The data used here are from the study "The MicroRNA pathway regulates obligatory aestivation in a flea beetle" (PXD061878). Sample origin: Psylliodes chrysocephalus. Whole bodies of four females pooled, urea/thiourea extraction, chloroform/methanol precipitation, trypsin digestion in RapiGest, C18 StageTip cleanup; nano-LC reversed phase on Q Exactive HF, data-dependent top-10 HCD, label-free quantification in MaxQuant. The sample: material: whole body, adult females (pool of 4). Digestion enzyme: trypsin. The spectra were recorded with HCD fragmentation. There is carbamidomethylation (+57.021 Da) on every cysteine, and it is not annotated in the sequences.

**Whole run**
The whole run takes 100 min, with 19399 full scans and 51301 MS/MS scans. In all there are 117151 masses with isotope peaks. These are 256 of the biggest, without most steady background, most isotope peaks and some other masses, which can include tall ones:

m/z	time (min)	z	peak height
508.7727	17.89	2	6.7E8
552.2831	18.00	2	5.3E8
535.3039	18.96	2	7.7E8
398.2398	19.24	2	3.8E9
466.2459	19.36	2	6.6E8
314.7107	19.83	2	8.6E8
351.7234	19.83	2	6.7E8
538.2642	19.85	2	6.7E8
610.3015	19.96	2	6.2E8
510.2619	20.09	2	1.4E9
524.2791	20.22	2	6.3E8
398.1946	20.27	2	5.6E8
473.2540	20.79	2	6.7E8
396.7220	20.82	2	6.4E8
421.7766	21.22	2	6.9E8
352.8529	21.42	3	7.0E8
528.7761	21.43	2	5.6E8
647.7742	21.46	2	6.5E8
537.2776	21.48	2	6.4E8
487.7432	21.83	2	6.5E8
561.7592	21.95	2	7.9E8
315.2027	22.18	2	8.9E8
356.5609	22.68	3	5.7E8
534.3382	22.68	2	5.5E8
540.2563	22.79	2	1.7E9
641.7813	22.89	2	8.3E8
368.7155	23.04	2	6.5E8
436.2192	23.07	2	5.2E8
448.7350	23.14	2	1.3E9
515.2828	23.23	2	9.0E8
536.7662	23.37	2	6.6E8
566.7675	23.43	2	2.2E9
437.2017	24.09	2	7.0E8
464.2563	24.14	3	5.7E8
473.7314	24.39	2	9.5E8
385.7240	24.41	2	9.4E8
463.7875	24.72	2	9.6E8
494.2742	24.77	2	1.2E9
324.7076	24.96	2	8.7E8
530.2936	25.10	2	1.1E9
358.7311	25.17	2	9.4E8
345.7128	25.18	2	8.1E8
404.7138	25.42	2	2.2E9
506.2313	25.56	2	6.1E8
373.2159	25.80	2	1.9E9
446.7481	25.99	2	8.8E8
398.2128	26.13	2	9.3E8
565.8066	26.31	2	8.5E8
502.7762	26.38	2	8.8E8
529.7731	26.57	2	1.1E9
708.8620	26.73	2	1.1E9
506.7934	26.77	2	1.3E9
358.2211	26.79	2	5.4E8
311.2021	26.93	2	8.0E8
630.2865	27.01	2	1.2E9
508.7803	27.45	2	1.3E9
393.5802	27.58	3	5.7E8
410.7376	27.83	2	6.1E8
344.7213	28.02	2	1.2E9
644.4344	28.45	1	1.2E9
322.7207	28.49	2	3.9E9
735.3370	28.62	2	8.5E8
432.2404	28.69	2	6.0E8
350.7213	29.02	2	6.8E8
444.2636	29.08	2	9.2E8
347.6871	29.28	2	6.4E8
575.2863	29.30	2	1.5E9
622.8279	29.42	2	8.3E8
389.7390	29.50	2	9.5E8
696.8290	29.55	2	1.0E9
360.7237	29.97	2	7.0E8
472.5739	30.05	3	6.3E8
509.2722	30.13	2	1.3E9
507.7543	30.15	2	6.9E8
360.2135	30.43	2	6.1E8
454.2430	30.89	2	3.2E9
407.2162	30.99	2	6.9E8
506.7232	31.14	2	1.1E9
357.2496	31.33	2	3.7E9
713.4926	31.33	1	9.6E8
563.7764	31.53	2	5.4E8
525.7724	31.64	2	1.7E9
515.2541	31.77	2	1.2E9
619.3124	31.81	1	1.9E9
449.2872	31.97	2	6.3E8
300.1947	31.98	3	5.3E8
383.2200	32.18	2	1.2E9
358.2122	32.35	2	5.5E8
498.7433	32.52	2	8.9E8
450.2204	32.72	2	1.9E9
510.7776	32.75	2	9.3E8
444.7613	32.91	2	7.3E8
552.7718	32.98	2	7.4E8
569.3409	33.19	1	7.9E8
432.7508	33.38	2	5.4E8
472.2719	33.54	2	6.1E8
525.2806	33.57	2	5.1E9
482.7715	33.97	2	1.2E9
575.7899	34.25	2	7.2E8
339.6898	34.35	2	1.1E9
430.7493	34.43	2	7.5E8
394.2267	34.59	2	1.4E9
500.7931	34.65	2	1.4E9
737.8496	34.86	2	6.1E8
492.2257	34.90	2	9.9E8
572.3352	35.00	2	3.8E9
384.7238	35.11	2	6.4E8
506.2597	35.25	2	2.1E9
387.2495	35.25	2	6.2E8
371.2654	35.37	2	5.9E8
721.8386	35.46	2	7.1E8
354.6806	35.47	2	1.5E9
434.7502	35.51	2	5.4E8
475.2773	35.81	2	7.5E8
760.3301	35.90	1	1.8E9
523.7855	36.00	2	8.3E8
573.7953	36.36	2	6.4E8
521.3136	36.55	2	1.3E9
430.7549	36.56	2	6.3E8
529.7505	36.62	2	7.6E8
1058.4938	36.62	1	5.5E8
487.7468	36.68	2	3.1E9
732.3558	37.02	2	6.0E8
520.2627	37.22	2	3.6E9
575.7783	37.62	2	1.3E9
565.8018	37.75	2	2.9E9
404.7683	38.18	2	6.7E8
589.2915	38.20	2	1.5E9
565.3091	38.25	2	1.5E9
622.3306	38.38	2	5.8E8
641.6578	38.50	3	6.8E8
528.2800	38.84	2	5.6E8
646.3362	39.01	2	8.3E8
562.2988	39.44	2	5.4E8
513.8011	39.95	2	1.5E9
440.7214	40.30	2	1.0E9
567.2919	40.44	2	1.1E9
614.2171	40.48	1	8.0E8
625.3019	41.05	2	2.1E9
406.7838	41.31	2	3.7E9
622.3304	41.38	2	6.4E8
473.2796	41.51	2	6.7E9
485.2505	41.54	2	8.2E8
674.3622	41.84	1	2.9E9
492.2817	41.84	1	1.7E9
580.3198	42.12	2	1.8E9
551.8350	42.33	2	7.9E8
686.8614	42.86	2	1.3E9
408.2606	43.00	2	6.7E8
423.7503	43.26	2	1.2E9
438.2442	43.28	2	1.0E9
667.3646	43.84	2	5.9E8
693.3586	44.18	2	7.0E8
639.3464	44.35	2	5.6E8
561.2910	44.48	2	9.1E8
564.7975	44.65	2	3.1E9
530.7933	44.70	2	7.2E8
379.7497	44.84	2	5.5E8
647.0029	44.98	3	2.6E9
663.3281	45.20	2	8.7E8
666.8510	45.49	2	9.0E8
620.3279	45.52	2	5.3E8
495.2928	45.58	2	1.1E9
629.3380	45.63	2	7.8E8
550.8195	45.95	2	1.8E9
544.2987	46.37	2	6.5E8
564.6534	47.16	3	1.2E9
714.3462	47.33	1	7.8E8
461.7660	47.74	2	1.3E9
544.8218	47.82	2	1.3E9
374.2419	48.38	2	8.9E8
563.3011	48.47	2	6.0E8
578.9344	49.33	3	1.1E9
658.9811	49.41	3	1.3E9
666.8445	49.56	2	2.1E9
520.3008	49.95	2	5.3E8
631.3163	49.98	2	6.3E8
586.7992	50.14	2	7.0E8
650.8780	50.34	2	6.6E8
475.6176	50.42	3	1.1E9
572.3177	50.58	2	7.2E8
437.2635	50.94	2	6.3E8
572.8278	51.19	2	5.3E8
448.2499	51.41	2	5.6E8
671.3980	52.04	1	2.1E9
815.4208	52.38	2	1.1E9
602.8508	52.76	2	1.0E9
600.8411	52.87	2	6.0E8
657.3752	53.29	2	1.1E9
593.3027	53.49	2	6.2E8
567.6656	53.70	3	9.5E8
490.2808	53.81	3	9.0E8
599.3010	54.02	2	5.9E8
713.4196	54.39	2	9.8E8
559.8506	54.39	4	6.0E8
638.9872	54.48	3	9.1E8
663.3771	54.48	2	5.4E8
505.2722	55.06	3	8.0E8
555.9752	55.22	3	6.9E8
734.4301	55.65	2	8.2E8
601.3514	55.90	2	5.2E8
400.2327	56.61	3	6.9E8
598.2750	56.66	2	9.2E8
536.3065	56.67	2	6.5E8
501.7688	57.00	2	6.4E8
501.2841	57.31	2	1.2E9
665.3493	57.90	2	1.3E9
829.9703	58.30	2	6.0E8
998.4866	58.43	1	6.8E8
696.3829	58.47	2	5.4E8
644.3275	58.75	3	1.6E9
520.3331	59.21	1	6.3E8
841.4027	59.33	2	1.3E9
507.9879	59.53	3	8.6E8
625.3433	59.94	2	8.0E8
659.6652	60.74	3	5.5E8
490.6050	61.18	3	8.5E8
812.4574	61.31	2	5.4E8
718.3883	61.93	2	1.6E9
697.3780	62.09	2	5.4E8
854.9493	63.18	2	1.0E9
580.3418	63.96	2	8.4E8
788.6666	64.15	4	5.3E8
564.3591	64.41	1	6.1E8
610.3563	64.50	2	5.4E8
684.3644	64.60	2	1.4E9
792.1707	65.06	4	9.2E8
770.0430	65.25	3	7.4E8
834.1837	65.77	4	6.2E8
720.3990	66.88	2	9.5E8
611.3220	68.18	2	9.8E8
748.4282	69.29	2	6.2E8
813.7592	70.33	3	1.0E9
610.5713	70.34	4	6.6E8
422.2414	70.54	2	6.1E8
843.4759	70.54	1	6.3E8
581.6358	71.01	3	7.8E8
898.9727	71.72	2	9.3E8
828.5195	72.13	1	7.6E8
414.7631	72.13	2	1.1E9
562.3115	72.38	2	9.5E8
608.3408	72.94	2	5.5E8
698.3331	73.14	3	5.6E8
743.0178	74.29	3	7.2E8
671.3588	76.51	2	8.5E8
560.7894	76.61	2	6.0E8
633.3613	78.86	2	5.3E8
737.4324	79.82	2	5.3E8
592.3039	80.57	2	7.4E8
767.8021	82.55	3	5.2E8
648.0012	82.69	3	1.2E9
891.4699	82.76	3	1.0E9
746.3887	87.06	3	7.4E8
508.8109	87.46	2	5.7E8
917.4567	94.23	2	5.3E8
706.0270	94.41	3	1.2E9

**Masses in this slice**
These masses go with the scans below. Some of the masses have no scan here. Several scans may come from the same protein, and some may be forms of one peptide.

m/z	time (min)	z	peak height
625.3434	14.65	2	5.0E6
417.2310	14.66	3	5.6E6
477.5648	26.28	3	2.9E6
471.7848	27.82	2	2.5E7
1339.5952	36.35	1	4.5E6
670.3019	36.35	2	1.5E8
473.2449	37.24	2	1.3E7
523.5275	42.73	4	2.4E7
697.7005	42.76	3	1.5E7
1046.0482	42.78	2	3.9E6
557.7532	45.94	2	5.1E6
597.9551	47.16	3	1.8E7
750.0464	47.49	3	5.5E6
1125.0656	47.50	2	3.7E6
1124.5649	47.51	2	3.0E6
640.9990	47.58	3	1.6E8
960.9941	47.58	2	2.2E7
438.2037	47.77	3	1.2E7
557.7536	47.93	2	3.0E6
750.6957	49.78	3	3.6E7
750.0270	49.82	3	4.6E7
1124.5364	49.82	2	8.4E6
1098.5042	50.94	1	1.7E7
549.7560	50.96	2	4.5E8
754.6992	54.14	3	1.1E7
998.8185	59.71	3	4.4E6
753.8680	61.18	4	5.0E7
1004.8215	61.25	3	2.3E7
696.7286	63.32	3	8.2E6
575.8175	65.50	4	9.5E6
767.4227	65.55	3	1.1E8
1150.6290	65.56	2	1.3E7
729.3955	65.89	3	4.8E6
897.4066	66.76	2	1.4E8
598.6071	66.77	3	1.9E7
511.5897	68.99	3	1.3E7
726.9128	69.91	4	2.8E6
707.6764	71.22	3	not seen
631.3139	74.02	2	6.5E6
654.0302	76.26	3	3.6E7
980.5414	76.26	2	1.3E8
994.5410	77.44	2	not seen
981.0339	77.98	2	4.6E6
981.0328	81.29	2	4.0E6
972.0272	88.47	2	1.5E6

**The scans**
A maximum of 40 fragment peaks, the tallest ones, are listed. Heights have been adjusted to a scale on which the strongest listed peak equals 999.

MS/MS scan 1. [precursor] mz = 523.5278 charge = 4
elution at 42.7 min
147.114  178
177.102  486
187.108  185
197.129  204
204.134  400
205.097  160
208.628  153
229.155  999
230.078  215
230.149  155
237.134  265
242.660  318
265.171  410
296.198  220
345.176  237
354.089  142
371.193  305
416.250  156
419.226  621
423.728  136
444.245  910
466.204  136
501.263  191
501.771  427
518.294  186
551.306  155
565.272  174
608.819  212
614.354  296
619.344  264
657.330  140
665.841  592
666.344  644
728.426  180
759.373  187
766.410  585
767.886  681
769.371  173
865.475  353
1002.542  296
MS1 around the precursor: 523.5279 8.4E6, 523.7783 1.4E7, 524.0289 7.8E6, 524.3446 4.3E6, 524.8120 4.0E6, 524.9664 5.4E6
Fragment assignments: y1 (147.114) | int GF-CO (177.102) | y2-NH3 (187.108) | y2 (204.134) | int GF (205.097) | int ND (230.078) | b2 (230.149) | int VH (237.134) | b3 (345.176) | a4 (416.250) | y4 (419.226) | b4 (444.245) | int NDVH (466.204) | y5-NH3 (501.263) | y9++ (501.771) | y5 (518.294) | y10++ (551.306) | y11++ (608.819) | b6 (614.354) | y6 (619.344) | y12-NH3++ (657.330) | y12++ (665.841) | y12++ iso1 (666.344) | y14-NH3++ (759.373) | y7 (766.410) | y14++ (767.886) | y8 (865.475) | y9 (1002.542)
Candidates:
1. TKDVIGFNDVHVFTVSQGK, 99%
From: Apolipophorin (PSYICH_LOCUS3168, A0A9P0CET2)

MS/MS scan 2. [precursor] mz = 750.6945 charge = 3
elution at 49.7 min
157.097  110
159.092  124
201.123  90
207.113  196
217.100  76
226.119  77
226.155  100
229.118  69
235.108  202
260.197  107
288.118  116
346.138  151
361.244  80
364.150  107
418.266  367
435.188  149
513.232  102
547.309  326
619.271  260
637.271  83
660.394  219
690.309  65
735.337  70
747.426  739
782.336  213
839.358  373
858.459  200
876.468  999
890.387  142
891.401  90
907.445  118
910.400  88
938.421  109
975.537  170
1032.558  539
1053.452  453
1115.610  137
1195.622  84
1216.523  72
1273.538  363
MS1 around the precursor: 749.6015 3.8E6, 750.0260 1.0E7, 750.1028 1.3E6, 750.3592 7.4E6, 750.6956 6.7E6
Fragment assignments: int GV (157.097) | y4-NH3++ (201.123) | a2 (207.113) | b2-H2O (217.100) | int PK (226.155) | int VE (229.118) | b2 (235.108) | y2 (260.197) | int SEA (288.118) | b3-H2O (346.138) | y3 (361.244) | b3 (364.150) | y4 (418.266) | b4 (435.188) | y5 (547.309) | int PKDDY (619.271) | b11++ (637.271) | y6 (660.394) | y7 (747.426) | int PKDDYY (782.336) | y8-H2O (858.459) | y8 (876.468) | b8 (890.387) | y16++ (907.445) | y9 (975.537) | y10 (1032.558) | b9 (1053.452) | y11 (1195.622) | b10 (1216.523) | b11 (1273.538)
Candidates:
1. FSEAPKDDYYGVESLEGTLK via the M+2 peak, 99%
From: Apolipophorin (PSYICH_LOCUS3168, A0A9P0CET2)

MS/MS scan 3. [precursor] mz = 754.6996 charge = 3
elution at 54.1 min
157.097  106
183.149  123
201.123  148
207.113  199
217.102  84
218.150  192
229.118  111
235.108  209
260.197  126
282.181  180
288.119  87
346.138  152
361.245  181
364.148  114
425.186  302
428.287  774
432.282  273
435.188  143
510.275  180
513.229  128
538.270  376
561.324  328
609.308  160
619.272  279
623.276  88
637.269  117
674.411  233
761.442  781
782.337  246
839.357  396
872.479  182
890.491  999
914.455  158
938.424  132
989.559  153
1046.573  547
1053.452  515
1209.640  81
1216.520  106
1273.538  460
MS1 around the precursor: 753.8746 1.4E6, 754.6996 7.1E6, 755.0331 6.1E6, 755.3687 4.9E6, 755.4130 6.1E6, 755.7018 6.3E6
Fragment assignments: int GV (157.097) | y4-NH3++ (201.123) | a2 (207.113) | int VE (229.118) | b2 (235.108) | y2 (260.197) | int SEA (288.119) | b3-H2O (346.138) | y3 (361.245) | b3 (364.148) | b4 (435.188) | y5 (561.324) | int PKDDY (619.272) | b11++ (637.269) | y6 (674.411) | y7 (761.442) | int PKDDYY (782.337) | y8-H2O (872.479) | y8 (890.491) | y16++ (914.455) | y9 (989.559) | y10 (1046.573) | b9 (1053.452) | y11 (1209.640) | b10 (1216.520) | b11 (1273.538)
Candidates:
1. FSEAPKDDYYGVESLE[Methyl]GTLK, 35%
2. something unlisted, 65%
From: Apolipophorin (PSYICH_LOCUS3168, A0A9P0CET2), if the peptide is right

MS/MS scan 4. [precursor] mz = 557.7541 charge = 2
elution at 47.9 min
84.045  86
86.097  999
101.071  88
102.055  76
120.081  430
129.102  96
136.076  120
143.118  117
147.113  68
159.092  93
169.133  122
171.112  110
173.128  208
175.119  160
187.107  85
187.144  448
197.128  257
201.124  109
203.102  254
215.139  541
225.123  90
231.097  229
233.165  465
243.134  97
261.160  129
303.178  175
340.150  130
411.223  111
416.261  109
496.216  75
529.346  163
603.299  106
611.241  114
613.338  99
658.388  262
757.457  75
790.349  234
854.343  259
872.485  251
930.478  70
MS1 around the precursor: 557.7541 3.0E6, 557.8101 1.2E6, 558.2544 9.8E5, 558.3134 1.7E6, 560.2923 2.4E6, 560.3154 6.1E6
Fragment assignments: imm L/I (86.097) | imm F (120.081) | imm W (159.092) | y1 (175.119) | a2 (233.165) | b2 (261.160) | y4 (496.216) | y5 (611.241) | y7-CH4SO (790.349) | y7 (854.343)
Candidates:
1. LFGWDSSM[Oxidation]R, 99%
From: Apolipophorin (PSYICH_LOCUS3168, A0A9P0CET2)

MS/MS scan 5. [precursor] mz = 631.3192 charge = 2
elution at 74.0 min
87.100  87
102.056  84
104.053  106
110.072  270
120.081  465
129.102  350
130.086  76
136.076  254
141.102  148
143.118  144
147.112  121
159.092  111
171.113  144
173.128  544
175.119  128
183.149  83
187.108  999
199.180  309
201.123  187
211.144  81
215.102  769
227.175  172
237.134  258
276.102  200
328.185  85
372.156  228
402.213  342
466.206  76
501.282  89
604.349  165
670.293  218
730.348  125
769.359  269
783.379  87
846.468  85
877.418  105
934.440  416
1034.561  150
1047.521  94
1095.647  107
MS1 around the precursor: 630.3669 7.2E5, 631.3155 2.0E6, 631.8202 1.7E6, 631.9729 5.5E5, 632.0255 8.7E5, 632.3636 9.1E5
Fragment assignments: imm H (110.072) | imm F (120.081) | int IG-CO (143.118) | int IG (171.113) | a2 (187.108) | b2 (215.102) | int VH (237.134) | b3 (328.185) | y3 (402.213) | int NDVH (466.206) | y4 (501.282) | y6 (730.348) | y7 (877.418) | y8 (934.440) | y9 (1047.521)
Candidates:
1. DVIGFNDVHVF, 90%
From: Apolipophorin (PSYICH_LOCUS3168, A0A9P0CET2)

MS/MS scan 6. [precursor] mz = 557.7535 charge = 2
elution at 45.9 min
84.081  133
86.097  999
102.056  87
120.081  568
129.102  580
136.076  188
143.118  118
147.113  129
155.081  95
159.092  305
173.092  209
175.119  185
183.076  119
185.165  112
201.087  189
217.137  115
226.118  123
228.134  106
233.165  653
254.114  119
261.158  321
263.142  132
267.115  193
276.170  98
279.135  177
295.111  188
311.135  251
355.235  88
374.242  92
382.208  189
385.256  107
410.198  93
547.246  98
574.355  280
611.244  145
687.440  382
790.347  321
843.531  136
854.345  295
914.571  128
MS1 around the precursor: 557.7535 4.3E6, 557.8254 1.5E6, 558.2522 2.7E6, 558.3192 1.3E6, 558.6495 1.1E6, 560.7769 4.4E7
Same precursor as scan 4, but 2 min earlier. Recurring here: that scan's b2, y1, y5 and y7.
Fragment assignments: imm L/I (86.097) | imm F (120.081) | imm W (159.092) | y1 (175.119) | a2 (233.165) | b2 (261.158) | y5-CH4SO (547.246) | y5 (611.244) | y7-CH4SO (790.347) | y7 (854.345)
Candidates:
1. LFGWDSSM[Oxidation]R, 90%
From: Apolipophorin (PSYICH_LOCUS3168, A0A9P0CET2)

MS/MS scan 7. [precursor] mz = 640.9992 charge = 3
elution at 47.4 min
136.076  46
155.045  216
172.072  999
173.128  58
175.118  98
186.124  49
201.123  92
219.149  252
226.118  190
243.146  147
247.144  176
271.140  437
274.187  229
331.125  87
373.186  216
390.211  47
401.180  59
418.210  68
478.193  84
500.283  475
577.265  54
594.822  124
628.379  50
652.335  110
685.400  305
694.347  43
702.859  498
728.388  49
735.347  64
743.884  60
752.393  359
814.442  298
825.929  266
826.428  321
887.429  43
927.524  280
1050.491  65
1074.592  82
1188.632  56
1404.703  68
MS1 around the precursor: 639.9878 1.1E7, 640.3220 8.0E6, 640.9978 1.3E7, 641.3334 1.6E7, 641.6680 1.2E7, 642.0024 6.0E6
Fragment assignments: b2-NH3 (155.045) | b2 (172.072) | int VT-CO (173.128) | y1 (175.118) | int GK (186.124) | int VT (201.123) | int VF-CO (219.149) | a3 (243.146) | int VF (247.144) | b3 (271.140) | y2 (274.187) | int TDN (331.125) | a4 (390.211) | b4-NH3 (401.180) | b4 (418.210) | int TDNF (478.193) | y4 (500.283) | y10++ (594.822) | y5 (628.379) | y11++ (652.335) | y6 (685.400) | y12-NH3++ (694.347) | y12++ (702.859) | y13-NH3++ (743.884) | y13++ (752.393) | y7 (814.442) | y14++ (825.929) | y14++ iso1 (826.428) | y8 (927.524) | y9 (1074.592) | y10 (1188.632) | y12 (1404.703)
Candidates:
1. GNVFVTDNFLEGKPEVR, 99%
From: Apolipophorin (PSYICH_LOCUS3168, A0A9P0CET2)

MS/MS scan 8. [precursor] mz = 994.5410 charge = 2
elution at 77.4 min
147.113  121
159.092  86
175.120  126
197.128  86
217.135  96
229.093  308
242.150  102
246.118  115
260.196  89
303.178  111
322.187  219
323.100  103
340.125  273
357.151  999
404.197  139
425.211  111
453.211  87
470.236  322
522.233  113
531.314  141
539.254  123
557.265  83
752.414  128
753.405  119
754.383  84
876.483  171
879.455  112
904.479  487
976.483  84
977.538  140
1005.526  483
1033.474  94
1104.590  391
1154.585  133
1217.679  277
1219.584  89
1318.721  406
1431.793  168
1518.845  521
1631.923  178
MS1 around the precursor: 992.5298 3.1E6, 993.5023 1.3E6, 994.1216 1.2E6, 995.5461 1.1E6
Fragment assignments: y1 (147.113) | b2 (229.093) | int QI (242.150) | b3-NH3 (340.125) | b3 (357.151) | b4-NH3 (453.211) | b4 (470.236) | y5 (531.314) | b5-H2O (539.254) | b5 (557.265) | y8 (904.479) | y9 (1005.526) | y10 (1104.590) | y11 (1217.679) | y12 (1318.721) | y13 (1431.793) | y14 (1518.845) | y15 (1631.923)
Candidates:
1. NNQISLTLVTPFEGLS[Formyl]VK, 85%
2. something unlisted, 15%
From: Apolipophorin (PSYICH_LOCUS3168, A0A9P0CET2)

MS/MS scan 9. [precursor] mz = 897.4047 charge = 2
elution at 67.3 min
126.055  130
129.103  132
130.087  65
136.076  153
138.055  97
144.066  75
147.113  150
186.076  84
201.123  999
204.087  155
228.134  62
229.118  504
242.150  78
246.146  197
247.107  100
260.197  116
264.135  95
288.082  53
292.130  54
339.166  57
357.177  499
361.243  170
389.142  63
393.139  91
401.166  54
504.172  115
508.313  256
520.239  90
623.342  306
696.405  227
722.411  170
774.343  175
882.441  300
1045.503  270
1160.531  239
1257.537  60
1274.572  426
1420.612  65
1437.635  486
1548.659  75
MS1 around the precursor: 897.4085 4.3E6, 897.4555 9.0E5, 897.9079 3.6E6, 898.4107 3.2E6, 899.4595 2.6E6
Fragment assignments: y1-H2O (129.103) | y1-NH3 (130.087) | imm Y (136.076) | y1 (147.113) | a2 (201.123) | b2 (229.118) | int LQ (242.150) | y2 (260.197) | int QY-CO (264.135) | int QY (292.130) | b3-H2O (339.166) | b3 (357.177) | y3 (361.243) | int YND (393.139) | y4 (508.313) | b4 (520.239) | y5 (623.342) | y6 (722.411) | y12-H2O++ (774.343) | y7 (882.441) | y8 (1045.503) | y9 (1160.531) | y10-NH3 (1257.537) | y10 (1274.572) | y11-NH3 (1420.612) | y11 (1437.635) | y12-NH3 (1548.659)
Candidates:
1. DLQYNDYCVDFTLK, 99%
From: Apolipophorin (PSYICH_LOCUS3168, A0A9P0CET2)

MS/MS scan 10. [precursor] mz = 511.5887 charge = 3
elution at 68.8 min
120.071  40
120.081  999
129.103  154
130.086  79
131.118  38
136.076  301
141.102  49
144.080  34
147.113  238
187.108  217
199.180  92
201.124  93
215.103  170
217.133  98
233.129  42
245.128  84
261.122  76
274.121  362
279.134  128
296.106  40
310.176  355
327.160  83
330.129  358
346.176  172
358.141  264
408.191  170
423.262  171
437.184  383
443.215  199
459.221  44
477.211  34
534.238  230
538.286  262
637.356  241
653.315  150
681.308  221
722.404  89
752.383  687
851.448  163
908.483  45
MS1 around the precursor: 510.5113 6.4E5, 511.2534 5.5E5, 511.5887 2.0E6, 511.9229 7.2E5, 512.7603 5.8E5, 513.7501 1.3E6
Fragment assignments: imm F (120.081) | y1-H2O (129.103) | y1-NH3 (130.086) | imm Y (136.076) | y1 (147.113) | int VD-CO (187.108) | int VD (215.103) | int PF-CO (217.133) | int YP-CO (233.129) | int PF (245.128) | int YP (261.122) | b2 (274.121) | y2 (310.176) | int DVD (330.129) | int YPF (408.191) | y3 (423.262) | b3 (437.184) | int DVDL (443.215) | int PFVD (459.221) | b4 (534.238) | y4 (538.286) | y5 (637.356) | a5 (653.315) | b5 (681.308) | y6 (752.383) | y7 (851.448)
Candidates:
1. LCYPFVDVDLYK via the M+1 peak, 99%
From: Apolipophorin (PSYICH_LOCUS3168, A0A9P0CET2)

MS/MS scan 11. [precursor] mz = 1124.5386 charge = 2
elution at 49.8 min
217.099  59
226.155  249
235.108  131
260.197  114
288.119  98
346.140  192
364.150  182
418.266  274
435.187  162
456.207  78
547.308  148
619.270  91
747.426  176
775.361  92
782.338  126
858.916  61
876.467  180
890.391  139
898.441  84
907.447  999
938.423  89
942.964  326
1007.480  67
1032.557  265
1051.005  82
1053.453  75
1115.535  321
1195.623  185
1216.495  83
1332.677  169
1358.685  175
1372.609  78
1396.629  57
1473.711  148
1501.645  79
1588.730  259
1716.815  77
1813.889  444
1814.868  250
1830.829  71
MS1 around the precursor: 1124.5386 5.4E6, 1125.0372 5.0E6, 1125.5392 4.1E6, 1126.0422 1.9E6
Fragment assignments: b2-H2O (217.099) | int PK (226.155) | b2 (235.108) | y2 (260.197) | int SEA (288.119) | b3-H2O (346.140) | b3 (364.150) | y4 (418.266) | b4 (435.187) | int PKDD (456.207) | y5 (547.308) | int PKDDY (619.270) | y7 (747.426) | b7 (775.361) | int PKDDYY (782.338) | y15++ (858.916) | y8 (876.467) | b8 (890.391) | y16-H2O++ (898.441) | y16++ (907.447) | y17++ (942.964) | y18++ (1007.480) | y10 (1032.557) | y19++ (1051.005) | b9 (1053.453) | prec-H2O++ (1115.535) | y11 (1195.623) | y12 (1358.685) | b12 (1372.609) | y13 (1473.711) | b13 (1501.645) | y14 (1588.730) | y16 (1813.889)
Candidates:
1. FSEAPKDDYYGVESLEGTLK, 99%
From: Apolipophorin (PSYICH_LOCUS3168, A0A9P0CET2)

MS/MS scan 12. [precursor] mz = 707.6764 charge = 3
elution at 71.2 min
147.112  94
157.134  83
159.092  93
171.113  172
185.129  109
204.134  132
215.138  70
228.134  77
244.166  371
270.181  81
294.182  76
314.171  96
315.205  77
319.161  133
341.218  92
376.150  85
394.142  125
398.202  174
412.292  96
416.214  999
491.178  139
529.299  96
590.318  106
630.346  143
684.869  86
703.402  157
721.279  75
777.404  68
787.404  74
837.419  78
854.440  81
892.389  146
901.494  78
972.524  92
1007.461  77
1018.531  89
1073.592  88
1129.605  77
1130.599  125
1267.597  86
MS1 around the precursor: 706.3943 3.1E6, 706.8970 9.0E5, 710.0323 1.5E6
Fragment assignments: y1 (147.112) | b2 (171.113) | y2 (204.134) | int TI (215.138) | int LGV (270.181) | y3 (319.161) | b4 (341.218) | int PYD (376.150) | y4-H2O (398.202) | y4 (416.214) | int PYDD (491.178) | y5 (529.299) | y6 (630.346) | b9-NH3 (837.419) | b9 (854.440) | y9 (1007.461) | y11 (1267.597)
Candidates:
1. GLLGVGNNEPYDDFTIPN[Deamidated]GK, 99%
From: Apolipophorin (PSYICH_LOCUS3168, A0A9P0CET2)

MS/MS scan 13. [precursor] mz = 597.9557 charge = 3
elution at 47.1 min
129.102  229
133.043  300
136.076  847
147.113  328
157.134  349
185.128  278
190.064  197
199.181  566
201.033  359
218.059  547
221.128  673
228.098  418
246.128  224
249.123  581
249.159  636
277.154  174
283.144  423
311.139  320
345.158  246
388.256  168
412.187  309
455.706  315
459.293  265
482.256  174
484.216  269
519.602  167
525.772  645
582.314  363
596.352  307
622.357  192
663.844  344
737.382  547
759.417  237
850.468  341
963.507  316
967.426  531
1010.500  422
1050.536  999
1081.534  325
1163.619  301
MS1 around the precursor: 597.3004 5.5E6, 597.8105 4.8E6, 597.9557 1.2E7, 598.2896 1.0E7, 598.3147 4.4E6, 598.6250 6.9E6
Fragment assignments: y1-H2O (129.102) | imm C(cam) (133.043) | imm Y (136.076) | y1 (147.113) | a2 (190.064) | b2 (218.059) | int TF-CO (221.128) | int TF (249.123) | int YI-CO (249.159) | int YI (277.154) | int FY-CO (283.144) | int FY (311.139) | y3 (388.256) | int TFY (412.187) | y4 (459.293) | y8++ (482.256) | y9++ (525.772) | y10++ (582.314) | y5 (596.352) | y11++ (663.844) | y12++ (737.382) | y6 (759.417) | y8 (963.507) | y9 (1050.536) | y10 (1163.619)
Candidates:
1. GCTFYISGFYHAQLK, 99%
From: Apolipophorin (PSYICH_LOCUS3168, A0A9P0CET2)
Probable second peptide in the scan: IACLDFSLQK, 2+, precursor 597.81. Ions: b2 (185.128) | b3 (345.158) | y5 (622.357) | y7 (850.468) | y8 (1010.500) | y9 (1081.534)

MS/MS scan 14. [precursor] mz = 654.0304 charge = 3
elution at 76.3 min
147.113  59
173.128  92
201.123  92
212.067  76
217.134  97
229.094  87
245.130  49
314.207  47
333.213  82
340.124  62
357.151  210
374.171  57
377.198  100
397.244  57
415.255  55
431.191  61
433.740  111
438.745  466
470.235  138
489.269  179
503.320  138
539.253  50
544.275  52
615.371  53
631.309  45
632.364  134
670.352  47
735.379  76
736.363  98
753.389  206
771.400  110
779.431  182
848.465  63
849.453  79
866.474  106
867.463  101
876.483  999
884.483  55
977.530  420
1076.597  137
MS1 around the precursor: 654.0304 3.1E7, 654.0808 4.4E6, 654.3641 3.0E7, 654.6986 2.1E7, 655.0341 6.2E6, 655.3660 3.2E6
Compared with scan 8, the neutral mass is about 28.00 Da lighter. Shared peaks include that scan's b2, b3, b4 and y1. Moved by the same mass: that scan's y5 to 503.320, y8 to 876.483, y9 to 977.530, y10 to 1076.597.
Fragment assignments: y1 (147.113) | int IS-CO (173.128) | int IS (201.123) | b2-NH3 (212.067) | int PF-CO (217.134) | b2 (229.094) | int PF (245.130) | int ISL (314.207) | y3 (333.213) | b3-NH3 (340.124) | b3 (357.151) | int PFE (374.171) | int ISLT (415.255) | int PFEG (431.191) | y8++ (438.745) | b4 (470.235) | y9++ (489.269) | y5 (503.320) | b5-H2O (539.253) | int PFEGL (544.275) | int PFEGLS (631.309) | y6 (632.364) | b6 (670.352) | b7-H2O (753.389) | b7 (771.400) | y7 (779.431) | b8-H2O (866.474) | b8-NH3 (867.463) | y8 (876.483) | b8 (884.483) | y9 (977.530) | y10 (1076.597)
Candidates:
1. NNQISLTLVTPFEGLSVK, 99%
From: Apolipophorin (PSYICH_LOCUS3168, A0A9P0CET2)

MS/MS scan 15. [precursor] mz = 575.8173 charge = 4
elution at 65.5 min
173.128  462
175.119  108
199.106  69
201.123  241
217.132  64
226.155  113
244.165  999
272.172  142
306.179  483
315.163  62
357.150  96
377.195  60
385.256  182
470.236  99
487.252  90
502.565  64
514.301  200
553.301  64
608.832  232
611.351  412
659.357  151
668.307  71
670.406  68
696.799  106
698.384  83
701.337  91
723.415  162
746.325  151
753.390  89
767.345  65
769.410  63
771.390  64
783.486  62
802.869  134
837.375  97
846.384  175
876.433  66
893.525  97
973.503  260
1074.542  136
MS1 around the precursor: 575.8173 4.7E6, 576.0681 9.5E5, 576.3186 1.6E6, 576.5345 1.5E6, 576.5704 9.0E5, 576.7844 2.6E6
Relative to scan 14, this peptide measures about 340.17 Da heavier. The peaks in common include scan 14's b3 and b4. Moved by the same mass, divided by the ion's charge: scan 14's y8++ to 608.832 (y11++ here), y9++ to 659.357 (y12++ here).
Fragment assignments: y2-H2O (226.155) | y2 (244.165) | b3 (357.150) | b4 (470.236) | y11++ (608.832) | y12++ (659.357) | b7-H2O (753.390)
Candidates:
1. NNQISLTLVTPFEGLSVKDPK, 90%
From: Apolipophorin (PSYICH_LOCUS3168, A0A9P0CET2)

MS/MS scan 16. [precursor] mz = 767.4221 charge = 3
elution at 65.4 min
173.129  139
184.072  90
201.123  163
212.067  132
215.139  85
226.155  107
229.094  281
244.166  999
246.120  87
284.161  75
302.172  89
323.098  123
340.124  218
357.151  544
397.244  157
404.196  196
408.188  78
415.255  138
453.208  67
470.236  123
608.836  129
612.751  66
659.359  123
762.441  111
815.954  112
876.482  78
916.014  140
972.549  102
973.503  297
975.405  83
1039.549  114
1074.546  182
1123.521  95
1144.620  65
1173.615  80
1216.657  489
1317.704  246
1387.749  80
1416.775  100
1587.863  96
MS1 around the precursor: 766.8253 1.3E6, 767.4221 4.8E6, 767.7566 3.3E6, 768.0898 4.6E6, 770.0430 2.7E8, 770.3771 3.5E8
Same neutral mass as scan 15, in a different charge state and at about the same time. Shared peaks include that scan's b3, b4, y2, y11++ and y12++.
Fragment assignments: int IS-CO (173.129) | int IS (201.123) | b2-NH3 (212.067) | int LT (215.139) | y2-H2O (226.155) | b2 (229.094) | y2 (244.166) | int SLT-H2O (284.161) | int SLT (302.172) | b3-NH3 (340.124) | b3 (357.151) | int ISLT (415.255) | b4-NH3 (453.208) | b4 (470.236) | y11++ (608.836) | y12++ (659.359) | y15++ (815.954) | y17++ (916.014) | y11 (1216.657) | y12 (1317.704) | y13 (1416.775)
Candidates:
1. NNQISLTLVTPFEGLSVKDPK, 90%
From: Apolipophorin (PSYICH_LOCUS3168, A0A9P0CET2)

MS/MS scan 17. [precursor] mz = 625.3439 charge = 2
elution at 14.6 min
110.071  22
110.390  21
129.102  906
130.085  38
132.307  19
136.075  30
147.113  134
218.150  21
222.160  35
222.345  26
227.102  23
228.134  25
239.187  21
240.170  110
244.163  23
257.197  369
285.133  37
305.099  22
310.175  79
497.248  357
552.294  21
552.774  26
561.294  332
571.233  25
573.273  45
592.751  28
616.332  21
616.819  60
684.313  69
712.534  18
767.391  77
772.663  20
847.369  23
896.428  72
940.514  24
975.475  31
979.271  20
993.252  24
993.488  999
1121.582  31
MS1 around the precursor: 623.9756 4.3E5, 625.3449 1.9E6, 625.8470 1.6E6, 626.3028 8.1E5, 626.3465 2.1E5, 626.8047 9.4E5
Fragment assignments: y1-H2O (129.102) | y1-NH3 (130.085) | imm Y (136.075) | y1 (147.113) | int PE (227.102) | b2-H2O (239.187) | b2-NH3 (240.170) | b2 (257.197) | y2 (310.175) | y9++ (497.248) | y10++ (561.294) | int PEGSAE (571.233) | prec-H2O++ (616.332) | y7 (767.391) | y8 (896.428) | b9 (940.514) | y9-H2O (975.475) | y9 (993.488) | y10 (1121.582)
Candidates:
1. KKPEGSAELYK, 99%
From: Apolipophorin (PSYICH_LOCUS3168, A0A9P0CET2)

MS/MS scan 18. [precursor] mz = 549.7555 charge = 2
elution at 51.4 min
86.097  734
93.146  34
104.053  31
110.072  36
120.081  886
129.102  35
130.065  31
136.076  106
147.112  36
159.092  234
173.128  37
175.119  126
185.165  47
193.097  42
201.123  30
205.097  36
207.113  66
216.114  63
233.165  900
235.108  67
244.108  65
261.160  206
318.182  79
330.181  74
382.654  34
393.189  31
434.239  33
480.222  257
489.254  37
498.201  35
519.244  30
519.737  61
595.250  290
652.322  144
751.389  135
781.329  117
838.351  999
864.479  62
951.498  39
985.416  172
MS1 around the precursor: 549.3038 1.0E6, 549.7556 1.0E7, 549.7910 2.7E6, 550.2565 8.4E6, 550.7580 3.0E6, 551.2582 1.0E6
Compared with scan 6, the neutral mass is about 16.00 Da lighter. Recurring here: that scan's b2 and y1. Shifted by that mass: that scan's y5 to 595.250, y7 to 838.351.
Fragment assignments: imm L/I (86.097) | imm M (104.053) | imm F (120.081) | imm W (159.092) | y1 (175.119) | int FG (205.097) | int GW-CO (216.114) | a2 (233.165) | int GW (244.108) | b2 (261.160) | b3 (318.182) | y6-NH3++ (382.654) | y3 (393.189) | y4 (480.222) | y5 (595.250) | y6 (781.329) | y7 (838.351) | y8 (985.416)
Candidates:
1. LFGWDSSMR, 99%
From: Apolipophorin (PSYICH_LOCUS3168, A0A9P0CET2)

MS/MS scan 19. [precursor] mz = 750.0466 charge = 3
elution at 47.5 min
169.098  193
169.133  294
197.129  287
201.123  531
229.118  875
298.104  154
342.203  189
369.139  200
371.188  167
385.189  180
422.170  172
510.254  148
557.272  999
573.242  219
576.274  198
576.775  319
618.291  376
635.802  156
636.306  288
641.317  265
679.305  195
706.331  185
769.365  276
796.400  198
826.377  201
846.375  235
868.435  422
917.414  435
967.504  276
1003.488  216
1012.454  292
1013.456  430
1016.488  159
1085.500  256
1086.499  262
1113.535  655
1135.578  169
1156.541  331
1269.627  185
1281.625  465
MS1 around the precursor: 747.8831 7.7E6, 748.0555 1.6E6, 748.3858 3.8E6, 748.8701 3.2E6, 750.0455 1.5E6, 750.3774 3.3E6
Fragment assignments: int PA (169.098) | int PV-CO (169.133) | int PV (197.129) | y3 (422.170) | y10++ (557.272) | b5 (573.242) | y5 (618.291) | y12++ (641.317) | b7 (769.365) | y7 (846.375) | b8 (868.435) | y8 (917.414) | b9 (967.504) | y9 (1016.488) | y10 (1113.535) | y12 (1281.625)
Candidates:
1. IGNCQPVVVPAPVANNPVCDK, 99%
From: Apolipophorin (PSYICH_LOCUS3168, A0A9P0CET2)

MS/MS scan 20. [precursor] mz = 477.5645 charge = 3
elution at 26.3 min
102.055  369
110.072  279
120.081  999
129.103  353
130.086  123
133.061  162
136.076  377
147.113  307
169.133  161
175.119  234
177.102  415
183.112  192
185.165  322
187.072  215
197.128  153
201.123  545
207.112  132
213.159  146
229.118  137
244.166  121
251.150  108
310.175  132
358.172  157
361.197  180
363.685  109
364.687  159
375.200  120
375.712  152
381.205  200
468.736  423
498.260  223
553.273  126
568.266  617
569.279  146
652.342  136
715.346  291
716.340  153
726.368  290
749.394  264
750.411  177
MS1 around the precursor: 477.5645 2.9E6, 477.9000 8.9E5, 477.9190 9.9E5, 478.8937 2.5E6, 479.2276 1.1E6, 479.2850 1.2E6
Fragment assignments: imm E (102.055) | imm F (120.081) | y1-H2O (129.103) | y1-NH3 (130.086) | imm Y (136.076) | y1 (147.113) | a2 (185.165) | b2 (213.159) | y2 (310.175) | y6++ (358.172) | y5 (568.266) | y6 (715.346) | b7 (716.340)
Candidates:
1. IVTSEGEFGNSYK, 90%
From: Apolipophorin (PSYICH_LOCUS3168, A0A9P0CET2)

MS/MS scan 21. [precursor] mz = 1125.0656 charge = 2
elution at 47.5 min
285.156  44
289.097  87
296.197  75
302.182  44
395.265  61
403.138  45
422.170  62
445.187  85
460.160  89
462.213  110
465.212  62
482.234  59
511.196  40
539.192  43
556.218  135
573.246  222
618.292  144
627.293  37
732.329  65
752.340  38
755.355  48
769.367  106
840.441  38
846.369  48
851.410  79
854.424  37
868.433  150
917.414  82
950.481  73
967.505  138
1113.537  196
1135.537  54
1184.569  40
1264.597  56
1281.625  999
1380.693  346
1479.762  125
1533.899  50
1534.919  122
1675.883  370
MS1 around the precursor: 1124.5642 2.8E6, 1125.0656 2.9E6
Fragment assignments: b3 (285.156) | int CQ (289.097) | int PVV (296.197) | int PVVV (395.265) | int NCQ (403.138) | y3 (422.170) | b4 (445.187) | int GNCQ (460.160) | b5-NH3 (556.218) | b5 (573.246) | y5 (618.292) | y6 (732.329) | b7-NH3 (752.340) | b7 (769.367) | a8 (840.441) | y7 (846.369) | b8-NH3 (851.410) | b8 (868.433) | y8 (917.414) | b9-NH3 (950.481) | b9 (967.505) | y10 (1113.537) | y11 (1184.569) | y12-NH3 (1264.597) | y12 (1281.625) | y13 (1380.693) | y14 (1479.762) | y16 (1675.883)
Candidates:
1. IGNCQPVVVPAPVANNPVCDK via the M+1 peak, 99%
From: Apolipophorin (PSYICH_LOCUS3168, A0A9P0CET2)

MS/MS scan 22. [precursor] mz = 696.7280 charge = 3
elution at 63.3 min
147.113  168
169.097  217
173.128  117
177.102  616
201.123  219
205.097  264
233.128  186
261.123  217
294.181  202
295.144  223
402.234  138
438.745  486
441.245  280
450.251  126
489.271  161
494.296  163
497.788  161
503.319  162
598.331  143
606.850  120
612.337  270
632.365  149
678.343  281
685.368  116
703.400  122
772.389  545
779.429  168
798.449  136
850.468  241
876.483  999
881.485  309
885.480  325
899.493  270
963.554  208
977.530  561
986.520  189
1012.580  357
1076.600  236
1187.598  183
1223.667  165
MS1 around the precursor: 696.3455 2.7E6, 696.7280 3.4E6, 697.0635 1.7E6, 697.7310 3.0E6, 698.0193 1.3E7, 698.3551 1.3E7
Relative to scan 14, this peptide measures about 128.09 Da heavier. Shared peaks include that scan's y5, y6, y7, y8, y8++, y9, y9++ and y10. Shifted by that mass: that scan's b4 to 598.331 (b5 here), b6 to 798.449 (b7 here), b7 to 899.493 (b8 here), b8 to 1012.580 (b9 here).
Fragment assignments: y1 (147.113) | int IS-CO (173.128) | int IS (201.123) | y8++ (438.745) | b8-H2O++ (441.245) | b8++ (450.251) | y9++ (489.271) | b9-H2O++ (497.788) | y5 (503.319) | b5 (598.331) | b11++ (606.850) | y6 (632.365) | b6 (685.368) | y7 (779.429) | b7 (798.449) | y8 (876.483) | b8-H2O (881.485) | b8 (899.493) | y9 (977.530) | b9 (1012.580) | y10 (1076.600)
Candidates:
1. KNNQISLTLVTPFEGLSVK, 99%
From: Apolipophorin (PSYICH_LOCUS3168, A0A9P0CET2)

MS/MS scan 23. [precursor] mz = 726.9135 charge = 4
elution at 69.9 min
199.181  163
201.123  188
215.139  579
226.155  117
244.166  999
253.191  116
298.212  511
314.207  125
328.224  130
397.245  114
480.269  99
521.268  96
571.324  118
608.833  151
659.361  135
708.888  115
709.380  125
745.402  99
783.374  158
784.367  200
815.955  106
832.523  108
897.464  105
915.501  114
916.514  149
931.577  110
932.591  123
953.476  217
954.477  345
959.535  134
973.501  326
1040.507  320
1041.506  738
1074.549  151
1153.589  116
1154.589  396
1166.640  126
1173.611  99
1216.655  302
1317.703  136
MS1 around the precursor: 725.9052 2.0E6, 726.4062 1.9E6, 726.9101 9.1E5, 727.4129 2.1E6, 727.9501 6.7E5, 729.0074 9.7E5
Fragment assignments: b2 (215.139) | y2-H2O (226.155) | y2 (244.166) | int ISL (314.207) | b3 (328.224) | b8++ (480.269) | b10-H2O++ (571.324) | y11++ (608.833) | y12++ (659.361) | y13++ (708.888) | y15++ (815.955) | b8 (959.535) | y11 (1216.655) | y12 (1317.703)
Candidates:
1. TLLFKNNQISLTLVTPFEGLSVKDPK via the M+2 peak, 90%
From: Apolipophorin (PSYICH_LOCUS3168, A0A9P0CET2)

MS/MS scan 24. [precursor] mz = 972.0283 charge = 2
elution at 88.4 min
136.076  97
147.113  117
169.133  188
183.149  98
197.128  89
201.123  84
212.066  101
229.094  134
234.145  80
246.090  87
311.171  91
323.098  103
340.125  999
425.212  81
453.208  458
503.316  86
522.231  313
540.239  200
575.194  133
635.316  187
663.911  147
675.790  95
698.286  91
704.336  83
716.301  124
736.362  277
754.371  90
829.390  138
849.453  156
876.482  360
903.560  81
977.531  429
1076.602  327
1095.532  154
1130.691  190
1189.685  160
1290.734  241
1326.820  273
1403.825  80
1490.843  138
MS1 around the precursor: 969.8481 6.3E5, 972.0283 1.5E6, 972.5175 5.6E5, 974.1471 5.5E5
Against scan 14, this peptide measures about 17.03 Da lighter. Shared peaks include scan 14's b2, y1, y5, y8, y9 and y10. Moved by the same mass: that scan's b3 to 340.125, b4 to 453.208, b7 to 754.371.
Fragment assignments: y1 (147.113) | int IS (201.123) | b2-NH3 (212.066) | b2 (229.094) | b3-NH3 (323.098) | b3 (340.125) | a4 (425.212) | b4 (453.208) | y5 (503.316) | b5-H2O (522.231) | b5 (540.239) | b6-H2O (635.316) | b7-H2O (736.362) | b7 (754.371) | b8-H2O (849.453) | y8 (876.482) | y9 (977.531) | y10 (1076.602) | y11 (1189.685) | y12 (1290.734) | y13 (1403.825) | y14 (1490.843)
Candidates:
1. NNQ[Ammonia-loss]ISLTLVTPFEGLSVK, 65%
2. N[Ammonia-loss]NQISLTLVTPFEGLSVK, 5%
3. NN[Ammonia-loss]QISLTLVTPFEGLSVK, 5%
4. something unlisted, 25%
From: Apolipophorin (PSYICH_LOCUS3168, A0A9P0CET2), if the peptide is right

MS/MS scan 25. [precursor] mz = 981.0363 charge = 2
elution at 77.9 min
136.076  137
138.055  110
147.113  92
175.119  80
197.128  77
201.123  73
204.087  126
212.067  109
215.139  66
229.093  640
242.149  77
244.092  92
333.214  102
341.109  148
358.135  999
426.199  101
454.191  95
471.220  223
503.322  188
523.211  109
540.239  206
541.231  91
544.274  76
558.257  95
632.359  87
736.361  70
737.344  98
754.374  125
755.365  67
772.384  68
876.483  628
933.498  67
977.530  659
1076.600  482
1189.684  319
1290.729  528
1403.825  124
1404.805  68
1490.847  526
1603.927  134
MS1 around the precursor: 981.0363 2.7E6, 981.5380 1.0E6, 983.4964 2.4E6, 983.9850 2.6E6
Relative to scan 14, the neutral mass is about 0.99 Da heavier. Recurring here: scan 14's b2, y1, y3, y5, y6, y8, y9 and y10. Shifted by that mass: that scan's b3 to 358.135, b4 to 471.220, b7 to 772.384.
Fragment assignments: y1 (147.113) | int LT-H2O (197.128) | int IS (201.123) | b2-NH3 (212.067) | int LT (215.139) | b2 (229.093) | int NQ[Deamidated] (244.092) | y3 (333.214) | b3-NH3 (341.109) | b3 (358.135) | b4-NH3 (454.191) | b4 (471.220) | y5 (503.322) | b5-H2O (540.239) | int PFEGL (544.274) | b5 (558.257) | y6 (632.359) | b7-H2O (754.374) | b7-NH3 (755.365) | b7 (772.384) | y8 (876.483) | y9 (977.530) | y10 (1076.600) | y11 (1189.684) | y12 (1290.729) | y13 (1403.825) | y14 (1490.847) | y15 (1603.927)
Candidates:
1. NNQ[Deamidated]ISLTLVTPFEGLSVK, 98%
From: Apolipophorin (PSYICH_LOCUS3168, A0A9P0CET2)

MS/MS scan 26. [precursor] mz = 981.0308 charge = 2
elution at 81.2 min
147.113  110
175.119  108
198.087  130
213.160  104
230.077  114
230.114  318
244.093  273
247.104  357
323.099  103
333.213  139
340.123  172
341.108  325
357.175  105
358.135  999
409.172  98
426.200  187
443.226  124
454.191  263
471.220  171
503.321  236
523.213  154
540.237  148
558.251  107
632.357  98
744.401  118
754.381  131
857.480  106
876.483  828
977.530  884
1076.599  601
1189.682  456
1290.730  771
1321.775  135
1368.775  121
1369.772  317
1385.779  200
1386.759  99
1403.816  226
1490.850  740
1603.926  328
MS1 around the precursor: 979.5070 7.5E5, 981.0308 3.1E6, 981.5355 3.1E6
Same precursor as scan 25, but 3 min later. A modification may sit on another residue here, which would move the fragments between the two sites. Shared peaks include scan 25's y8, y9, y10, y11, y12, y13, y14 and y15.
Fragment assignments: y1 (147.113) | int LV (213.160) | b2 (230.077) | int N[Deamidated]Q (244.093) | y3 (333.213) | b3-H2O (340.123) | b3-NH3 (341.108) | int N[Deamidated]QI (357.175) | b3 (358.135) | a4 (443.226) | b4-NH3 (454.191) | b4 (471.220) | y5 (503.321) | b5-H2O (540.237) | b5 (558.251) | y6 (632.357) | y8 (876.483) | y9 (977.530) | y10 (1076.599) | y11 (1189.682) | y12 (1290.730) | y13 (1403.816) | y14 (1490.850) | y15 (1603.926)
Candidates:
1. NN[Deamidated]QISLTLVTPFEGLSVK, 80%
2. N[Deamidated]NQISLTLVTPFEGLSVK, 20%
From: Apolipophorin (PSYICH_LOCUS3168, A0A9P0CET2)

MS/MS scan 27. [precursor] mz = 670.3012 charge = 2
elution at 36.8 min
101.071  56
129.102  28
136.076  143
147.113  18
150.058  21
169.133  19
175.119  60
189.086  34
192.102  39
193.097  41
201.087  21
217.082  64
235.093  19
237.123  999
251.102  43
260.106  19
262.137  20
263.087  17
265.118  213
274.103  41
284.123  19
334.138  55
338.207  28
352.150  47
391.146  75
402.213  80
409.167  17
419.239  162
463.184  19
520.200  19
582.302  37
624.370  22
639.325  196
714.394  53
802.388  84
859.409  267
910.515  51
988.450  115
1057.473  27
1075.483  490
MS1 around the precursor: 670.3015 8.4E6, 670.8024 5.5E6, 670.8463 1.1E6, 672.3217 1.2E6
Fragment assignments: imm Y (136.076) | y1 (175.119) | int SE-CO (189.086) | int SE (217.082) | a2 (237.123) | int YS (251.102) | b2 (265.118) | int SEG (274.103) | b3-H2O (334.138) | b3 (352.150) | y3-NH3 (402.213) | y3 (419.239) | b4-H2O (463.184) | b5-H2O (520.200) | y4 (582.302) | y5 (639.325) | y6 (802.388) | y7 (859.409) | y8 (988.450) | y9-H2O (1057.473) | y9 (1075.483)
Candidates:
1. TYSEGYGYPFR, 99%
From: Apolipophorin (PSYICH_LOCUS3168, A0A9P0CET2)

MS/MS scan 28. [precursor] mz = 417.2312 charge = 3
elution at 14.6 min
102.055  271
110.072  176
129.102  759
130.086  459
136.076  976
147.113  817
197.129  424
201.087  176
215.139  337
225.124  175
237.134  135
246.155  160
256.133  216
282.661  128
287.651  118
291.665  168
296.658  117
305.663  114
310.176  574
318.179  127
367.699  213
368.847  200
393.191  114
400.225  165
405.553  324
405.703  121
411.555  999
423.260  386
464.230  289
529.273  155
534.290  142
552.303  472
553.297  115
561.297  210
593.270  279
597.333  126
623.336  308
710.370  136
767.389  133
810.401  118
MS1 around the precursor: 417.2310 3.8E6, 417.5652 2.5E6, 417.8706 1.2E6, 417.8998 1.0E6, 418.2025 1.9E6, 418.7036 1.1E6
Same neutral mass as scan 17, in a different charge state and at about the same time. Recurring here: scan 17's y1, y2, y7 and y10++.
Fragment assignments: imm E (102.055) | b2++ (129.102) | y1-NH3 (130.086) | imm Y (136.076) | y1 (147.113) | int AE (201.087) | b6-NH3++ (305.663) | y2 (310.176) | b8-NH3++ (405.703) | prec-NH3+++ (411.555) | y3 (423.260) | y4-H2O (534.290) | y4 (552.303) | y10++ (561.297) | y5 (623.336) | y6 (710.370) | y7 (767.389) | b8-NH3 (810.401)
Candidates:
1. KKPEGSAELYK, 99%
From: Apolipophorin (PSYICH_LOCUS3168, A0A9P0CET2)

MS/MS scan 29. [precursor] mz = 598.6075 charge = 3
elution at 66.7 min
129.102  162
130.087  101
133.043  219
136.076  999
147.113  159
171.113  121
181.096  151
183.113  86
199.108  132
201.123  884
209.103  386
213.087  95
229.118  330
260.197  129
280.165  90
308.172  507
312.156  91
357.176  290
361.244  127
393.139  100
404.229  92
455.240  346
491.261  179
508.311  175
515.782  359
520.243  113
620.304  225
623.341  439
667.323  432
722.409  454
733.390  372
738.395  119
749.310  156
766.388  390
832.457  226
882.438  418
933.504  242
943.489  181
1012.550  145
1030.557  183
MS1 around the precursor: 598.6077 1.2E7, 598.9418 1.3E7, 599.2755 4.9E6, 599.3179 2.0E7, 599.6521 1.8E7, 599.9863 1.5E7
Same neutral mass as scan 9, in a different charge state. The peaks in common include scan 9's b4, y1, y2, y3, y4, y5, y6 and y7.
Fragment assignments: y1-H2O (129.102) | y1-NH3 (130.087) | imm C(cam) (133.043) | imm Y (136.076) | y1 (147.113) | a2 (201.123) | b2 (229.118) | y2 (260.197) | b3 (357.176) | y3 (361.244) | int YND (393.139) | y4 (508.311) | b4 (520.243) | y5 (623.341) | y6 (722.409) | b6 (749.310) | y7 (882.438)
Candidates:
1. DLQYNDYCVDFTLK, 99%
From: Apolipophorin (PSYICH_LOCUS3168, A0A9P0CET2)

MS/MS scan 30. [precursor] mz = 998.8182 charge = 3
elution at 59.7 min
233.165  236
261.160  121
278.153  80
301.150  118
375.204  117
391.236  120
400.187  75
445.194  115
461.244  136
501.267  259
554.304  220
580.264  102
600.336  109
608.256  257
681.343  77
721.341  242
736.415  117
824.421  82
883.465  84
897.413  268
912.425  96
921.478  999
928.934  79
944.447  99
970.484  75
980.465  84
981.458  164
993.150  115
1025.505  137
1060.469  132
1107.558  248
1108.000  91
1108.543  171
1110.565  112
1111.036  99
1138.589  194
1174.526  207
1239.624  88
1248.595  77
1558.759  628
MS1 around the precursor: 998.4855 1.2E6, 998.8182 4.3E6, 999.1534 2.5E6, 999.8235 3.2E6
Fragment assignments: y3 (301.150) | b4 (400.187) | y9++ (461.244) | y5 (501.267) | y6 (600.336) | y8 (824.421) | b8 (912.425) | y9 (921.478) | y17++ (928.934) | b17++ (944.447) | prec-NH3+++ (993.150) | b9 (1025.505) | y10 (1107.558) | b10 (1138.589) | y22++ (1248.595)
Candidates:
1. GINDVEFHLITYGGENQWPSHVTVN[Ammonia-loss]GK, 70%
2. something unlisted, 30%
From: Apolipophorin (PSYICH_LOCUS3168, A0A9P0CET2), if the peptide is right

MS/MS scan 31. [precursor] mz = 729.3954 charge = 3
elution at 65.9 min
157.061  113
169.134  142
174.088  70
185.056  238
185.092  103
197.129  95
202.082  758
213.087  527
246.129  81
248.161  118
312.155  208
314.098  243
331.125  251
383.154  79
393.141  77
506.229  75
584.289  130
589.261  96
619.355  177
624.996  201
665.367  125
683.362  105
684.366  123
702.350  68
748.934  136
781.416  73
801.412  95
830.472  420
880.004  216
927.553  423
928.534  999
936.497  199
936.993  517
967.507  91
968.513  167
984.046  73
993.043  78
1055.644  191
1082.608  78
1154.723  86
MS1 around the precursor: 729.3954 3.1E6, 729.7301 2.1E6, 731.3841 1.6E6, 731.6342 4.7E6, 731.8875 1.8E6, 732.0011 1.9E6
Fragment assignments: int PV-CO (169.134) | a2 (174.088) | b2-NH3 (185.056) | int PV (197.129) | b2 (202.082) | y2 (248.161) | b3-NH3 (314.098) | b3 (331.125) | int YND (393.141) | int PVYND (589.261) | y16+++ (619.355) | int PVYNDL (702.350) | y13++ (748.934) | y14++ (830.472) | y15++ (880.004) | y8 (927.553) | y16++ (928.534) | y17-H2O++ (984.046) | y17++ (993.043) | y9 (1055.644) | y10 (1154.723)
Candidates:
1. SNEPVYNDLVKPLVQEITK, 99%
From: Apolipophorin (PSYICH_LOCUS3168, A0A9P0CET2)

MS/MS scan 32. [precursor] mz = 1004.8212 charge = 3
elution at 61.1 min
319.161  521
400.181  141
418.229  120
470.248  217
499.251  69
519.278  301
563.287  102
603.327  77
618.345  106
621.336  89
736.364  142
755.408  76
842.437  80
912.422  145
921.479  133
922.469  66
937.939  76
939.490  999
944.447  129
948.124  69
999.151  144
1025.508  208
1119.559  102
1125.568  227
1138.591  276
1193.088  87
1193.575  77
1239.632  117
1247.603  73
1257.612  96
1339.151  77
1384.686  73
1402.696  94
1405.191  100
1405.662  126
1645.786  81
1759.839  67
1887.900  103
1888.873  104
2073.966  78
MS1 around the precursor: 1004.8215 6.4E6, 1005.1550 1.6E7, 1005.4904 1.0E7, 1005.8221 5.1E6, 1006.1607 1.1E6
Fragment assignments: y3 (319.161) | b4 (400.181) | y4 (418.229) | y9++ (470.248) | b5 (499.251) | y5 (519.278) | y10++ (563.287) | y6 (618.345) | int PSHVTV (621.336) | y7 (755.408) | y8 (842.437) | b8 (912.422) | y9-H2O (921.479) | y9-NH3 (922.469) | y17++ (937.939) | y9 (939.490) | b17++ (944.447) | y25+++ (948.124) | prec-NH3+++ (999.151) | b9 (1025.508) | y20++ (1119.559) | y10 (1125.568) | b10 (1138.591) | y21++ (1193.088) | b11 (1239.632) | b22++ (1247.603) | y22++ (1257.612) | b24-NH3++ (1339.151) | b12-H2O (1384.686) | b12 (1402.696) | b15 (1645.786) | b16 (1759.839) | b17 (1887.900) | b18 (2073.966)
Candidates:
1. GINDVEFHLITYGGENQWPSHVTVN[Deamidated]GK, 95%
From: Apolipophorin (PSYICH_LOCUS3168, A0A9P0CET2)

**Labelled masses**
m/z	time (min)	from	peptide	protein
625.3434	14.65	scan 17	KKPEGSAELYK	Apolipophorin (A0A9P0CET2)
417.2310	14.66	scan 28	KKPEGSAELYK	Apolipophorin (A0A9P0CET2)
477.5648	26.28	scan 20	IVTSEGEFGNSYK	Apolipophorin (A0A9P0CET2)
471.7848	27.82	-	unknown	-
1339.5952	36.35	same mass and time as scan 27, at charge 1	TYSEGYGYPFR	Apolipophorin (A0A9P0CET2)
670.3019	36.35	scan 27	TYSEGYGYPFR	Apolipophorin (A0A9P0CET2)
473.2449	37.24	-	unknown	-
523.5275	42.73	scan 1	TKDVIGFNDVHVFTVSQGK	Apolipophorin (A0A9P0CET2)
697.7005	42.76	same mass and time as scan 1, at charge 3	TKDVIGFNDVHVFTVSQGK	Apolipophorin (A0A9P0CET2)
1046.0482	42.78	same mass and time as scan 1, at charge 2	TKDVIGFNDVHVFTVSQGK	Apolipophorin (A0A9P0CET2)
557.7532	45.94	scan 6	LFGWDSSM[Oxidation]R	Apolipophorin (A0A9P0CET2)
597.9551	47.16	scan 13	GCTFYISGFYHAQLK	Apolipophorin (A0A9P0CET2)
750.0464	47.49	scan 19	IGNCQPVVVPAPVANNPVCDK	Apolipophorin (A0A9P0CET2)
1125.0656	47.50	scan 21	IGNCQPVVVPAPVANNPVCDK via the M+1 peak	Apolipophorin (A0A9P0CET2)
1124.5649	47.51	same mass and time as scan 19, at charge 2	IGNCQPVVVPAPVANNPVCDK	Apolipophorin (A0A9P0CET2)
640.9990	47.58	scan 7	GNVFVTDNFLEGKPEVR	Apolipophorin (A0A9P0CET2)
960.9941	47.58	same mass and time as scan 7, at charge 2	GNVFVTDNFLEGKPEVR	Apolipophorin (A0A9P0CET2)
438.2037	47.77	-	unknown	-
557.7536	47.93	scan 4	LFGWDSSM[Oxidation]R	Apolipophorin (A0A9P0CET2)
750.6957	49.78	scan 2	FSEAPKDDYYGVESLEGTLK via the M+2 peak	Apolipophorin (A0A9P0CET2)
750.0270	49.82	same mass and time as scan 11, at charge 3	FSEAPKDDYYGVESLEGTLK	Apolipophorin (A0A9P0CET2)
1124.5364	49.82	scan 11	FSEAPKDDYYGVESLEGTLK	Apolipophorin (A0A9P0CET2)
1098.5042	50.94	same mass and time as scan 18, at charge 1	LFGWDSSMR	Apolipophorin (A0A9P0CET2)
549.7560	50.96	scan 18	LFGWDSSMR	Apolipophorin (A0A9P0CET2)
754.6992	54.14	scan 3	FSEAPKDDYYGVESLE[Methyl]GTLK (only a guess)	Apolipophorin (A0A9P0CET2), if the peptide is right
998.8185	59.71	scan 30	GINDVEFHLITYGGENQWPSHVTVN[Ammonia-loss]GK (uncertain)	Apolipophorin (A0A9P0CET2), if the peptide is right
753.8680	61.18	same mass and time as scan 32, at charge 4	GINDVEFHLITYGGENQWPSHVTVN[Deamidated]GK	Apolipophorin (A0A9P0CET2)
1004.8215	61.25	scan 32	GINDVEFHLITYGGENQWPSHVTVN[Deamidated]GK	Apolipophorin (A0A9P0CET2)
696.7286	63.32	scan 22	KNNQISLTLVTPFEGLSVK	Apolipophorin (A0A9P0CET2)
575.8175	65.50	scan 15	NNQISLTLVTPFEGLSVKDPK	Apolipophorin (A0A9P0CET2)
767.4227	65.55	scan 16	NNQISLTLVTPFEGLSVKDPK	Apolipophorin (A0A9P0CET2)
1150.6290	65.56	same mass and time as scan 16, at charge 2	NNQISLTLVTPFEGLSVKDPK	Apolipophorin (A0A9P0CET2)
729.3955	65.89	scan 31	SNEPVYNDLVKPLVQEITK	Apolipophorin (A0A9P0CET2)
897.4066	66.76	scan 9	DLQYNDYCVDFTLK	Apolipophorin (A0A9P0CET2)
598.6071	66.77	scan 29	DLQYNDYCVDFTLK	Apolipophorin (A0A9P0CET2)
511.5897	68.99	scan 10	LCYPFVDVDLYK via the M+1 peak	Apolipophorin (A0A9P0CET2)
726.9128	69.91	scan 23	TLLFKNNQISLTLVTPFEGLSVKDPK via the M+2 peak	Apolipophorin (A0A9P0CET2)
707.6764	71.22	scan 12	GLLGVGNNEPYDDFTIPN[Deamidated]GK	Apolipophorin (A0A9P0CET2)
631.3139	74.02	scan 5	DVIGFNDVHVF	Apolipophorin (A0A9P0CET2)
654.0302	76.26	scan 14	NNQISLTLVTPFEGLSVK	Apolipophorin (A0A9P0CET2)
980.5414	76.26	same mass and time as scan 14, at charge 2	NNQISLTLVTPFEGLSVK	Apolipophorin (A0A9P0CET2)
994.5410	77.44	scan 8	NNQISLTLVTPFEGLS[Formyl]VK	Apolipophorin (A0A9P0CET2)
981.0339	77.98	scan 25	NNQ[Deamidated]ISLTLVTPFEGLSVK	Apolipophorin (A0A9P0CET2)
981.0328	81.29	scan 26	NN[Deamidated]QISLTLVTPFEGLSVK (site uncertain)	Apolipophorin (A0A9P0CET2)
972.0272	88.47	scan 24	NNQ[Ammonia-loss]ISLTLVTPFEGLSVK (uncertain)	Apolipophorin (A0A9P0CET2), if the peptide is right

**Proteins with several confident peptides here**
- Scans 1, 2, 4, 5, 6, 7, 8, 9, 10, 11, 12, 13, 14, 15, 16, 17, 18, 19, 20, 21, 22, 23, 25, 26, 27, 28, 29, 31 and 32: 19 peptides of Apolipophorin (PSYICH_LOCUS3168, A0A9P0CET2). These scans cover residues 2914-3003, 3078-3096, 3102-3128, 3140-3159, 3173-3183, 3211-3236, 3238-3281 and 3284-3300 of its 3356 residues. Scans 3, 24 and 30 may belong here too.